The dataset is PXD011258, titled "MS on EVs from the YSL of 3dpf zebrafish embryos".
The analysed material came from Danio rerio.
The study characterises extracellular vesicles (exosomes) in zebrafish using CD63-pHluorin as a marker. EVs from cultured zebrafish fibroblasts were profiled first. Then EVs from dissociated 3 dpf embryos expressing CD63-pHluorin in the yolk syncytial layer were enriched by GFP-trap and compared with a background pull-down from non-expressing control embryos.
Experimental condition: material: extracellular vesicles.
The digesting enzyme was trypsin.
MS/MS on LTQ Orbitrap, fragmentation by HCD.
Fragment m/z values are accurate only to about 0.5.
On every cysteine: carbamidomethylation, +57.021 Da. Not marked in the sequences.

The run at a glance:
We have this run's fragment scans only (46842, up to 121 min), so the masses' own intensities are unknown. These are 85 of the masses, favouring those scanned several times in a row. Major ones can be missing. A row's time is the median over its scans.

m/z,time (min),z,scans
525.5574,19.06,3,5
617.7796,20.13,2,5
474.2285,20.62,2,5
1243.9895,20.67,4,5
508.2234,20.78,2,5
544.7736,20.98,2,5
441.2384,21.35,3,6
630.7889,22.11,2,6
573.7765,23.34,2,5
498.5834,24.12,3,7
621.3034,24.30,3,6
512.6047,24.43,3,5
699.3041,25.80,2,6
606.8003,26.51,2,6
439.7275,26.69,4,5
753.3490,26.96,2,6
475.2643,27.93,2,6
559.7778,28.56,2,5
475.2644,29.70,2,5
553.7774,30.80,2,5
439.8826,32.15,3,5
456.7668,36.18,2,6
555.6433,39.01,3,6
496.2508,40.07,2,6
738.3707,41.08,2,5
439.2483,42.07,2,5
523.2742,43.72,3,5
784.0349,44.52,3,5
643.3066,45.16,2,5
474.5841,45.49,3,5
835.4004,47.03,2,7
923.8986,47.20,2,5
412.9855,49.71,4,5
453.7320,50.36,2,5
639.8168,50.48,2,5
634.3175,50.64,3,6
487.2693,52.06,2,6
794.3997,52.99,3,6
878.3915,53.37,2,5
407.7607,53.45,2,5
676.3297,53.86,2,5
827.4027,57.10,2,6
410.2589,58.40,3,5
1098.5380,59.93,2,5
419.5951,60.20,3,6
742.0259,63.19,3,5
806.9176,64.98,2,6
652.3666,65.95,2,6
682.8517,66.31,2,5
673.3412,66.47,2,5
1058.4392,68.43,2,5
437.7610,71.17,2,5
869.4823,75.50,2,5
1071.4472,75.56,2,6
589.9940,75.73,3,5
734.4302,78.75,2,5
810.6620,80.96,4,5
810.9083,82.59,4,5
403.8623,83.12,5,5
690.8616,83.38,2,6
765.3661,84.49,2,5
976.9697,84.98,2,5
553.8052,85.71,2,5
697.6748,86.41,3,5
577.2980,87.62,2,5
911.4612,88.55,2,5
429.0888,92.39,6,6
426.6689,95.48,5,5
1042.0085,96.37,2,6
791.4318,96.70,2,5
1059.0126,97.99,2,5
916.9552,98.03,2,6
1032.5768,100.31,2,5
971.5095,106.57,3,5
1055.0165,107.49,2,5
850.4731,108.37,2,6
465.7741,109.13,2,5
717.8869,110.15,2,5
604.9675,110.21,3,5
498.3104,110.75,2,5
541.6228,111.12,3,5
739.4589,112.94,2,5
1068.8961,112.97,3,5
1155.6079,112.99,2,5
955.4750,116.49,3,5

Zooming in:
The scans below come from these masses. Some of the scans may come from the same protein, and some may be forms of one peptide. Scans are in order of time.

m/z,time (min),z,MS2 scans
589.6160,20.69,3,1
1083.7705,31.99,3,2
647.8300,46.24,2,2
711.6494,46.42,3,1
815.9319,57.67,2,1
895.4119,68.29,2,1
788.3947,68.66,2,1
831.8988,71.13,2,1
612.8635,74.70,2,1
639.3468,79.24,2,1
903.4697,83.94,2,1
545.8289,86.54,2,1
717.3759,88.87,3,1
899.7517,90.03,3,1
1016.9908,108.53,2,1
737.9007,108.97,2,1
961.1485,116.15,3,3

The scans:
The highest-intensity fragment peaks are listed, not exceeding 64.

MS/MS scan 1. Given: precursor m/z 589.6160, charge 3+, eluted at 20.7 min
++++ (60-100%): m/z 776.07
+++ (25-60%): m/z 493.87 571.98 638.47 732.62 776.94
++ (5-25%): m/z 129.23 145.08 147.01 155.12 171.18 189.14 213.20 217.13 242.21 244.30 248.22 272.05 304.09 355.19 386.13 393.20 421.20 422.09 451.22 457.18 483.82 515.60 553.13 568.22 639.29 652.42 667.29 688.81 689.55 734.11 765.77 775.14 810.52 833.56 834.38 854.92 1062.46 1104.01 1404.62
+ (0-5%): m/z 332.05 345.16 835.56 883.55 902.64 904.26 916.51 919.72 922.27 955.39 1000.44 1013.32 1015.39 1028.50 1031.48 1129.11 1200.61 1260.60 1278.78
Fragment matches: y15++ at 776.07 | y14++ at 732.62 | y12++ at 638.47 | y13++ at 688.81 | a2 at 189.14 | y16++ at 833.56 | y1-H2O at 129.23 | y8++ at 451.22 | b2 at 217.13 | y2 at 248.22 | b8 or b16++ at 810.52 | b6 at 652.42 | y1 at 147.01 | b3 at 304.09 | y8-NH3 at 883.55 | b13-H2O at 1260.60 | y10 at 1028.50
First choice: TDSSTCSAGRPASQLTK, probability 0.99
From: Uncharacterized protein LOC449685 precursor (im:6908808, Q1RM63)

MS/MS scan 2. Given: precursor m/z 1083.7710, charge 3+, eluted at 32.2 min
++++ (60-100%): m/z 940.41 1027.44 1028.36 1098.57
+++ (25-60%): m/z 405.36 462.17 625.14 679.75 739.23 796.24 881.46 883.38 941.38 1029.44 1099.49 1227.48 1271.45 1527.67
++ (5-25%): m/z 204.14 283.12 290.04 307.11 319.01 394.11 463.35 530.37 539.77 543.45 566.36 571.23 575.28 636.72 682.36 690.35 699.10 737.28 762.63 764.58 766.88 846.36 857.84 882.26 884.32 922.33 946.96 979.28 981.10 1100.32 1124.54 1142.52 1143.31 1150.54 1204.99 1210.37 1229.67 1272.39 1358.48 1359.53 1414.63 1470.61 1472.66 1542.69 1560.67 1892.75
Fragment matches: none made
First choice: none found

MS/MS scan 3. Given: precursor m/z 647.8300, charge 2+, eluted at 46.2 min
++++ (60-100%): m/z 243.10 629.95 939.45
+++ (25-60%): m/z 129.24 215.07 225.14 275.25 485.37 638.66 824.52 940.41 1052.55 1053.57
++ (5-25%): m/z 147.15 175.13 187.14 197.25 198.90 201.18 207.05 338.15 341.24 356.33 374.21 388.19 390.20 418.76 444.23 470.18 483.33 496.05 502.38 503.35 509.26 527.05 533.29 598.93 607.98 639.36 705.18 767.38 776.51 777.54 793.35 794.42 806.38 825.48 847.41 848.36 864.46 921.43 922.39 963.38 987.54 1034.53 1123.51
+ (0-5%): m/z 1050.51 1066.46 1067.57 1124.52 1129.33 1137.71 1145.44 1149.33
Fragment matches: none made
First choice: unknown

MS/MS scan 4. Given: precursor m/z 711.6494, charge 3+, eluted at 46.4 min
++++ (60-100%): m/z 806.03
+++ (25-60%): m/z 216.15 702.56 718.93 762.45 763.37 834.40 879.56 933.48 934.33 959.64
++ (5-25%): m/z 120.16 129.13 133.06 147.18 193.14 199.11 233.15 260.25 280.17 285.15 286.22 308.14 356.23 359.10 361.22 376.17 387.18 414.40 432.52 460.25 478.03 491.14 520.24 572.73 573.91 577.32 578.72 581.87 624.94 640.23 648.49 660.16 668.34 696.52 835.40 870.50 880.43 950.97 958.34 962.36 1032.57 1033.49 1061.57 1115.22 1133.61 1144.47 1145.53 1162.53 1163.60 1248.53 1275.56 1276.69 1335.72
Fragment matches: y15++ at 806.03 | y8 at 933.48 | y16++ at 879.56 | y14++ at 762.45 | y17++ at 959.64 | b2 at 216.15 | y8 iso1 at 934.33 | y13++ at 718.93 | y6 at 763.37 | y7 at 834.40 | y5 at 648.49 | y1-H2O at 129.13 | y7 iso1 at 835.40 | y11 at 1248.53 | y10 at 1133.61 | y12++ at 668.34 | y17+++ at 640.23 | y1 at 147.18 | y11++ at 624.94 | y2-NH3 at 286.22 | b3 at 376.17 | y4 at 577.32 | immonium F at 120.16 | b2-NH3 at 199.11 | y9 at 1032.57 | y12 at 1335.72 | b3-NH3 at 359.10
First choice: TNCFSSTSDTVVADACNRK, probability 0.99
From: Uncharacterized protein LOC449685 precursor (im:6908808, Q1RM63)

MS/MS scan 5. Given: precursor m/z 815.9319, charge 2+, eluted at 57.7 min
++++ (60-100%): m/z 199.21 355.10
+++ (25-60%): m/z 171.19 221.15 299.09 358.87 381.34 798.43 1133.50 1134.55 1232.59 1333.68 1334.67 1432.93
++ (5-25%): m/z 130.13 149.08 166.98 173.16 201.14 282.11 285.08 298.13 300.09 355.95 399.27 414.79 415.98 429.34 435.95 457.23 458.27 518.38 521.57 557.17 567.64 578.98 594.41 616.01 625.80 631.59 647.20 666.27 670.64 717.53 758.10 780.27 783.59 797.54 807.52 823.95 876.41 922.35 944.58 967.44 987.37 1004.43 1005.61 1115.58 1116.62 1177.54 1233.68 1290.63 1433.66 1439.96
Fragment matches: b2 at 199.21 | y9 at 1133.50 | a2 at 171.19 | y11 at 1333.68 | y12 at 1432.93 | y9 iso1 at 1134.55 | y10 at 1232.59 | y11 iso1 at 1334.67 | b4-H2O at 381.34 | y8 at 1004.43 | y7 at 876.41 | b3 at 298.13 | b4 at 399.27 | y5 at 647.20 | y8 iso1 at 1005.61 | y1-NH3 at 130.13 | y10 iso1 at 1233.68 | y4 at 518.38 | b9-NH3 at 967.44
First choice: VVVTVEQTQEEIEK, probability 0.99
From: Serine palmitoyltransferase 1 (sptlc1, Q502G6)

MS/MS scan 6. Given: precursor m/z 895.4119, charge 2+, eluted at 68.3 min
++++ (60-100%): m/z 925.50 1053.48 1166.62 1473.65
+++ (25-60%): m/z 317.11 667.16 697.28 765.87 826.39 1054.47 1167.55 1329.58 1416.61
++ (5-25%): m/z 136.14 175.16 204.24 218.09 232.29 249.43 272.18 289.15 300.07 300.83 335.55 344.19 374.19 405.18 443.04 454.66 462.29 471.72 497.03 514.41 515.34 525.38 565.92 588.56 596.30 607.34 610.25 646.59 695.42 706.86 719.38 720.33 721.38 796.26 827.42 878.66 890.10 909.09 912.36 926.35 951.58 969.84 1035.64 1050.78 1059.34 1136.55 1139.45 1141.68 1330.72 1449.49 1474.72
Fragment matches: y9 at 1053.48 | y8 at 925.50 | y10 at 1166.62 | y13 at 1473.65 | y7 at 826.39 | y11 at 1329.58 | b3 at 317.11 | y9 iso1 at 1054.47 | y10 iso1 at 1167.55 | y6 at 697.28 | y12 at 1416.61 | y7 iso1 at 827.42 | y5 at 610.25 | y8 iso1 at 926.35 | y13 iso1 at 1474.72 | immonium Y at 136.14 | b2 at 218.09 | y11 iso1 at 1330.72 | b7-H2O at 719.38 | b4 at 374.19 | a6 at 596.30 | y1 at 175.16 | a3 at 289.15
First choice: CGVGSYIQVESTNYGR, probability 0.99
From: Uncharacterized protein LOC449685 precursor (im:6908808, Q1RM63)

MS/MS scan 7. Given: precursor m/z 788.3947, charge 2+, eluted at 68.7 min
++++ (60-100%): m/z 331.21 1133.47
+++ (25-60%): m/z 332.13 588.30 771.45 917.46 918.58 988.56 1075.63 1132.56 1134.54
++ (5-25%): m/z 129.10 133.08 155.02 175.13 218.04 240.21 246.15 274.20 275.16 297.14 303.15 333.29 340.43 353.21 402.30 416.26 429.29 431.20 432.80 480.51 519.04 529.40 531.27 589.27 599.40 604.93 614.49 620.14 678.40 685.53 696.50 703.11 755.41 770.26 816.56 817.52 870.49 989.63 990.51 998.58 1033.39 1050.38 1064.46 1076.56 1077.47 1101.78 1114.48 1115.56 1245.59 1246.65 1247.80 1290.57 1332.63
Fragment matches: b3 at 331.21 | y11 at 1132.56 | y8 at 917.46 | y5 or b6 at 588.30 | y9 at 988.56 | y10 at 1075.63 | y8 iso1 at 918.58 | y9 iso1 at 989.63 | y10 iso1 at 1076.56 | y12 at 1245.59 | y12 iso1 at 1246.65 | y11-NH3 at 1115.56 | y7 at 816.56 | a3 at 303.15 | y1 at 175.13 | y12-H2O++ at 614.49 | y4 at 531.27 | a4 at 416.26 | y6-H2O at 685.53 | y3 at 402.30 | y7 iso1 at 817.52 | y11-H2O at 1114.48
First choice: LGCIGSATLDGENIR, probability 0.99
From: Uncharacterized protein si:dkey-88l16.3 isoform X1 (si:dkey-88l16.3, A0AC58GLH5)

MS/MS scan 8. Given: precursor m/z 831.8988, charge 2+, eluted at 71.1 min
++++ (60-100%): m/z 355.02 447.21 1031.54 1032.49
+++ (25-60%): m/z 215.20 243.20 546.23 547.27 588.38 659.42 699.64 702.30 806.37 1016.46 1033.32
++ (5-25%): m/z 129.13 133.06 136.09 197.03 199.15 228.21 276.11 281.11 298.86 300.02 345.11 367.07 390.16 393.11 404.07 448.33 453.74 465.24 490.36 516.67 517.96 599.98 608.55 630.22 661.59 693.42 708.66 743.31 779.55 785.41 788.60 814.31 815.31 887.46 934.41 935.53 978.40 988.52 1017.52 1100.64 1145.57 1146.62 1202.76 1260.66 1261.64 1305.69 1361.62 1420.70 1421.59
Fragment matches: y10 at 1031.54 | y5 at 447.21 | y6 at 546.23 | y7 at 659.42 | y8 at 806.37 | a2 at 215.20 | b2 at 243.20 | y4 at 390.16 | b4 at 517.96 | y5 iso1 at 448.33 | y12 at 1260.66 | y11 at 1145.57 | y13 at 1420.70 | y9 at 934.41
First choice: EICDNPQFIVGGASR, probability 0.99
From: Calpain-3 (capn3a, A0A8M6Z1H5)

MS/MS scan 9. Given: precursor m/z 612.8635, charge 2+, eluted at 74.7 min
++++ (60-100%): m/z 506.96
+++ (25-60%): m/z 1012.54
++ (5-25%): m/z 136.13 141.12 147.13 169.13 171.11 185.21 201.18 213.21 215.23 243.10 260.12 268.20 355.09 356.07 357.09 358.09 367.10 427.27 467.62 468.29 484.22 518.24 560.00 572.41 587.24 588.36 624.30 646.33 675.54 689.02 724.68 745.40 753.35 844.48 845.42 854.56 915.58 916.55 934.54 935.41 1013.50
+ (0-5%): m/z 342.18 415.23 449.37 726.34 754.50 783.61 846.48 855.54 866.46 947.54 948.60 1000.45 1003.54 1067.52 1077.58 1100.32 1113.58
Fragment matches: y9++ at 506.96 | y9 at 1012.54 | y7 at 844.48 | y6 at 745.40 | a2 at 185.21 | y9 iso1 at 1013.50 | y8 at 915.58 | y2-NH3 at 243.10 | b2 at 213.21 | y7 iso1 at 845.42 | y5 at 646.33 | y1 at 147.13 | y8 iso1 at 916.55 | y4 at 518.24 | y2 at 260.12 | b9-NH3 at 948.60 | b9-H2O at 947.54
First choice: VLPAVVQEEIK, probability 0.99
From: Alpha-sarcoglycan (sgca, A0ACD6B6U3)

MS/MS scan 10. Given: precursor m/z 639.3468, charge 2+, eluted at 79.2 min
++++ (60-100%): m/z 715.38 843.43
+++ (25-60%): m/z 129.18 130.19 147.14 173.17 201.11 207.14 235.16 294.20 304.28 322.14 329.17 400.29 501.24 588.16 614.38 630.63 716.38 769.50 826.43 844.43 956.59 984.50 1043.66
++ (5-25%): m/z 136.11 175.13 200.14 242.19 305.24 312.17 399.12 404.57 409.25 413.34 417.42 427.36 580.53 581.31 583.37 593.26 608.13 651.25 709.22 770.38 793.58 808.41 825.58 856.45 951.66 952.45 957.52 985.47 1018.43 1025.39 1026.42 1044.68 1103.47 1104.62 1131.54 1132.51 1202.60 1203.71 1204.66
Fragment matches: y8 at 843.43 | y7 at 715.38 | y3 at 329.17 | y5 at 501.24 | y10 at 1043.66 | a2 at 207.14 | y6 at 614.38 | y9 at 956.59 | y8 iso1 at 844.43 | y4 at 400.29 | b2 at 235.16 | p-H2O++ at 630.63 | a3 at 294.20 | b3 at 322.14 | y7 iso1 at 716.38 | y8-NH3 at 826.43 | y1 at 175.13 | y3-NH3 at 312.17 | y10 iso1 at 1044.68 | b11 at 1103.47 | y9 iso1 at 957.52 | y10-NH3 at 1026.42 | y10-H2O at 1025.39 | a10 at 1018.43
First choice: SFSIQTLTAPGR, probability 0.99
From: Uncharacterized protein si:dkey-88l16.3 isoform X1 (si:dkey-88l16.3, A0AC58GLH5)

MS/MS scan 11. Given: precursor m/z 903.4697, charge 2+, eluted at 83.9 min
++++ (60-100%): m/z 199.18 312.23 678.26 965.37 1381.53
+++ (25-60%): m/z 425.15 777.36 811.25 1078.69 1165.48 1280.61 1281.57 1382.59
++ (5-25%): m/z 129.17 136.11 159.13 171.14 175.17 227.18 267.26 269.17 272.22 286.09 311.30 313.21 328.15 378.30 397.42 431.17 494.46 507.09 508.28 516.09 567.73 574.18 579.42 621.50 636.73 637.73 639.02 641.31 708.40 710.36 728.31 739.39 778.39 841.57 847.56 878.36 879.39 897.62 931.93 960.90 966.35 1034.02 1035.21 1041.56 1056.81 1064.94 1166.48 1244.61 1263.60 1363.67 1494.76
Fragment matches: b2 at 199.18 | y9 at 965.37 | b3 at 312.23 | y13 at 1381.53 | y6 at 678.26 | y13 iso1 at 1382.59 | y10 at 1078.69 | y11 at 1165.48 | y7 at 777.36 | y12 at 1280.61 | y12 iso1 at 1281.57 | b4 at 425.15 | y8 at 878.36 | y5 at 621.50 | a2 at 171.14 | y9 iso1 at 966.35 | b7 at 728.31 | y14 at 1494.76 | b7-H2O at 710.36 | b8 at 841.57 | b6 at 641.31 | y11 iso1 at 1166.48 | y7 iso1 at 778.39 | y13-H2O at 1363.67 | y3 at 378.30 | y1-H2O at 129.17 | y12-NH3 at 1263.60 | b5-H2O at 508.28 | y4 at 507.09 | a4 at 397.42
First choice: VVLITDSLSTVGNECAK, probability 0.99
From: Dehydrogenase/reductase SDR family member 7C-B (dhrs7cb, Q5BL28)

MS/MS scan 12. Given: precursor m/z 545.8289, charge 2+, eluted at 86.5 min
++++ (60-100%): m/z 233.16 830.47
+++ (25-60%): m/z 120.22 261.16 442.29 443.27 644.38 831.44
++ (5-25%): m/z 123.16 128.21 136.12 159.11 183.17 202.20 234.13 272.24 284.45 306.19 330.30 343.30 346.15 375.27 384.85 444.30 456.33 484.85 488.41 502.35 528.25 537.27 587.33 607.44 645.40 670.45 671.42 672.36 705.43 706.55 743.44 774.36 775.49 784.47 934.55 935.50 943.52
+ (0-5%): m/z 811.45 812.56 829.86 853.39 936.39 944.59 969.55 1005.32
Fragment matches: y8 at 830.47 | a2 at 233.16 | y8 iso1 at 831.44 | y6 at 644.38 | b2 at 261.16 | y3 at 375.27 | b3-H2O at 330.30 | y9 at 943.52 | y7 at 743.44 | y6 iso1 at 645.40 | y4 at 488.41 | y5 at 587.33 | y8-H2O at 812.56
First choice: FLSVGVIVEK, probability 0.99
From: Microsomal triglyceride transfer protein large subunit (mttp, A0A0R4IVV0)

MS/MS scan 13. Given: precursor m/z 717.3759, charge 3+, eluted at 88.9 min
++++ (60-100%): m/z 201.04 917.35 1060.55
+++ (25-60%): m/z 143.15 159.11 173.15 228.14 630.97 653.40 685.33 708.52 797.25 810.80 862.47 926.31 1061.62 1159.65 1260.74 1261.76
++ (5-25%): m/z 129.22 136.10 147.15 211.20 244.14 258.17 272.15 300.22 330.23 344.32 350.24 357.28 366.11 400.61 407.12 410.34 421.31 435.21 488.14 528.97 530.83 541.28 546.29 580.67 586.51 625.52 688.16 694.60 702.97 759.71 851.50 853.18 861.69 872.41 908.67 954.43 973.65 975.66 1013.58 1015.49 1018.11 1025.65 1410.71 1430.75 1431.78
Fragment matches: b2 at 201.04 | y9 at 1060.55 | a2 at 173.15 | y11 at 1260.74 | y9 iso1 at 1061.62 | y10 at 1159.65 | y11 iso1 at 1261.76 | y16++ at 926.31 | y14++ at 797.25 | y11++ at 630.97 | immonium Y at 136.10 | y15-H2O++ at 853.18 | y1 at 147.15 | a3 at 272.15 | y8 at 973.65 | y10++ or b11-H2O++ at 580.67 | y9++ at 530.83 | y17++ at 975.66 | y3 at 407.12 | b3 at 300.22 | y13 at 1430.75
First choice: AEVQEYGITVSTINHTFIK, probability 0.99
From: Dehydrogenase/reductase SDR family member 7C-B (dhrs7cb, Q5BL28)

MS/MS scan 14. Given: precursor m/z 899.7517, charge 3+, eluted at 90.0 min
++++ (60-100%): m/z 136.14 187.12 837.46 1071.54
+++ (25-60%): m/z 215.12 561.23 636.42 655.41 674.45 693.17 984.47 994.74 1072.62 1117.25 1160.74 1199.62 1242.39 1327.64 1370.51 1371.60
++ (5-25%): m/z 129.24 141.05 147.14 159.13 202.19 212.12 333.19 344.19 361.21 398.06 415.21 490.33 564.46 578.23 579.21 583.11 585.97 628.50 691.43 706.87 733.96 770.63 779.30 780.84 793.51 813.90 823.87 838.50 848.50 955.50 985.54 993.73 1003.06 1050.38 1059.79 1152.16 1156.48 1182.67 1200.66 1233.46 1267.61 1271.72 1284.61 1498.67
Fragment matches: y9 at 1071.54 | immonium Y at 136.14 | a2 at 187.12 | y7 at 837.46 | y21++ at 1242.39 | y5 at 561.23 | y6 at 674.45 | y20++ at 1160.74 | y8 at 984.47 | b6 at 693.17 | y9 iso1 at 1072.62 | b11++ at 636.42 | b2 at 215.12 | y10 at 1199.62 | y19++ at 1117.25 | y11 at 1327.64 | y11-H2O++ at 655.41 | b12 at 1370.51 | y17++ at 1003.06 | y3 at 361.21 | y10 iso1 at 1200.66 | y7 iso1 at 838.50 | y8 iso1 at 985.54 | b15-H2O++ at 848.50 | b14++ at 813.90 | b13 at 1498.67 | y4 at 490.33 | b10 at 1156.48 | b5 at 579.21 | y3-NH3 at 344.19 | y18++ or b18-H2O++ at 1059.79 | y1 at 147.14
First choice: DVYSNNPNHDDVQQSFYLAETLK, probability 0.99
From: alpha-1,2-Mannosidase (man1a1, Q5RHM7)

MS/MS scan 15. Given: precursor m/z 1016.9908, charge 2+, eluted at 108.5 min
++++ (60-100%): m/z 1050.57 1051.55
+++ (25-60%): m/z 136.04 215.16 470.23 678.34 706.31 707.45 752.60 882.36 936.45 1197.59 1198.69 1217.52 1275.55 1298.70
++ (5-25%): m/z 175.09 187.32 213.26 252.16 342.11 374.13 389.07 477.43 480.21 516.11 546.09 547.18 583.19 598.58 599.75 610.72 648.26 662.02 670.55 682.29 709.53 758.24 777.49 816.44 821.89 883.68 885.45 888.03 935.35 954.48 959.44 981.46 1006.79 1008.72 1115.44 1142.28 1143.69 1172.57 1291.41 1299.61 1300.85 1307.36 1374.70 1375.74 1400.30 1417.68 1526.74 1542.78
Fragment matches: y10 at 1050.57 | y10 iso1 at 1051.55 | y12 at 1298.70 | immonium Y at 136.04 | b2 at 215.16 | y11 at 1197.59 | y8 at 882.36 | y9-NH3 at 936.45 | y14 at 1542.78 | y6 at 682.29 | y4 at 480.21 | y12 iso1 at 1299.61 | y9++ at 477.43
First choice: TLFEDETFPATVDSLGYK, probability 0.90
From: Calpain-3 (capn3a, A0A8M6Z1H5)

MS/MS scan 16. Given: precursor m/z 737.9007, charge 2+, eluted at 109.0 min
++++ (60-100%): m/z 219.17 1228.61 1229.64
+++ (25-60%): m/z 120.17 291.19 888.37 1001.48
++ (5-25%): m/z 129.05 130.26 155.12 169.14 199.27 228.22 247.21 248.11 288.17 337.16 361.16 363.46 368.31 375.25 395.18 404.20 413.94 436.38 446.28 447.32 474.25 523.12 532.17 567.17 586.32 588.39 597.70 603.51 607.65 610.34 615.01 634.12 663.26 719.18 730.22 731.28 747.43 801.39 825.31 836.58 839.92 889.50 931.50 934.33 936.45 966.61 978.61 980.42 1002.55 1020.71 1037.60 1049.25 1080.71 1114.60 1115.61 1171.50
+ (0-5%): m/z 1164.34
Fragment matches: y12 at 1228.61 | a2 at 219.17 | y12 iso1 at 1229.64 | y8 at 888.37 | y9 at 1001.48 | y3 at 291.19 | y7 at 801.39 | y9 iso1 at 1002.55 | b2 at 247.21 | y6 at 730.22 | y5 at 567.17 | y11 at 1171.50 | b5 at 474.25 | b4 at 361.16 | y8 iso1 at 889.50 | y10 at 1114.60 | y4 at 404.20 | a5 at 446.28 | y11++ at 586.32 | y6 iso1 at 731.28 | y1-H2O at 129.05 | y12++ at 615.01 | y10 iso1 at 1115.61
First choice: FVGGLLSAYYLSGK, probability 0.99
From: alpha-1,2-Mannosidase (man1a1, Q5RHM7)

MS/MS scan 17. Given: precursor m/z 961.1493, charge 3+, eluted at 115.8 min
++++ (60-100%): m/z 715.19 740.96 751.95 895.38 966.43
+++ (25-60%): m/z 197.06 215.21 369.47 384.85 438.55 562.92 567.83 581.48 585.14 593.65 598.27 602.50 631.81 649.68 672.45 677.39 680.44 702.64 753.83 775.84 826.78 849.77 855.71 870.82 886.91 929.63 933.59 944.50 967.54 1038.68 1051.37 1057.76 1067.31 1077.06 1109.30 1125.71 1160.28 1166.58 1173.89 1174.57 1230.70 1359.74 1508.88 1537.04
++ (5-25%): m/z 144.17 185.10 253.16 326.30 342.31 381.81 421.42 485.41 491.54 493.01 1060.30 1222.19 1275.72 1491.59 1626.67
Fragment matches: none made
First choice: not identified

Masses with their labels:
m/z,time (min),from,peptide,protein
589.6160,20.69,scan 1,TDSSTCSAGRPASQLTK,Uncharacterized protein LOC449685 precursor (Q1RM63)
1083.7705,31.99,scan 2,no label,-
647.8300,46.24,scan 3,no label,-
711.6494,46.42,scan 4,TNCFSSTSDTVVADACNRK,Uncharacterized protein LOC449685 precursor (Q1RM63)
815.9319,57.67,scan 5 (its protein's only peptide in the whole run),VVVTVEQTQEEIEK,sptlc1 (rests on one peptide)
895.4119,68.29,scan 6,CGVGSYIQVESTNYGR,Uncharacterized protein LOC449685 precursor (Q1RM63)
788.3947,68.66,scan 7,LGCIGSATLDGENIR,si:dkey-88l16.3
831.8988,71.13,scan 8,EICDNPQFIVGGASR,capn3a
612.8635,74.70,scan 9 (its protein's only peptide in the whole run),VLPAVVQEEIK,sgca (rests on one peptide)
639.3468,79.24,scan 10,SFSIQTLTAPGR,si:dkey-88l16.3
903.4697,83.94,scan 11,VVLITDSLSTVGNECAK,dhrs7cb
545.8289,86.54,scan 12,FLSVGVIVEK,mttp
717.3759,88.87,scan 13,AEVQEYGITVSTINHTFIK,dhrs7cb
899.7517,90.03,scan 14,DVYSNNPNHDDVQQSFYLAETLK,man1a1
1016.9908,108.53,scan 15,TLFEDETFPATVDSLGYK,capn3a
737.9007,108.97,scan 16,FVGGLLSAYYLSGK,man1a1
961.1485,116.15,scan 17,no label,-

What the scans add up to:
- Scans 1, 4 and 6: 3 peptides of Uncharacterized protein LOC449685 precursor (im:6908808, Q1RM63). These scans cover residues 135-186 of its 222 residues.
- Scans 7 and 10: 2 peptides of Uncharacterized protein si:dkey-88l16.3 isoform X1 (si:dkey-88l16.3, A0AC58GLH5). These scans cover residues 3095-3106 and 3262-3276 of its 3896 residues.
- Scans 8 and 15: 2 peptides of Calpain-3 (capn3a, A0A8M6Z1H5). These scans cover residues 49-66 and 85-99 of its 733 residues.
- Scans 11 and 13: 2 peptides of Dehydrogenase/reductase SDR family member 7C-B (dhrs7cb, Q5BL28). These scans cover residues 47-63 and 215-233 of its 318 residues.
- Scans 14 and 16: 2 peptides of alpha-1,2-Mannosidase (man1a1, Q5RHM7). These scans cover residues 250-263 and 555-577 of its 618 residues.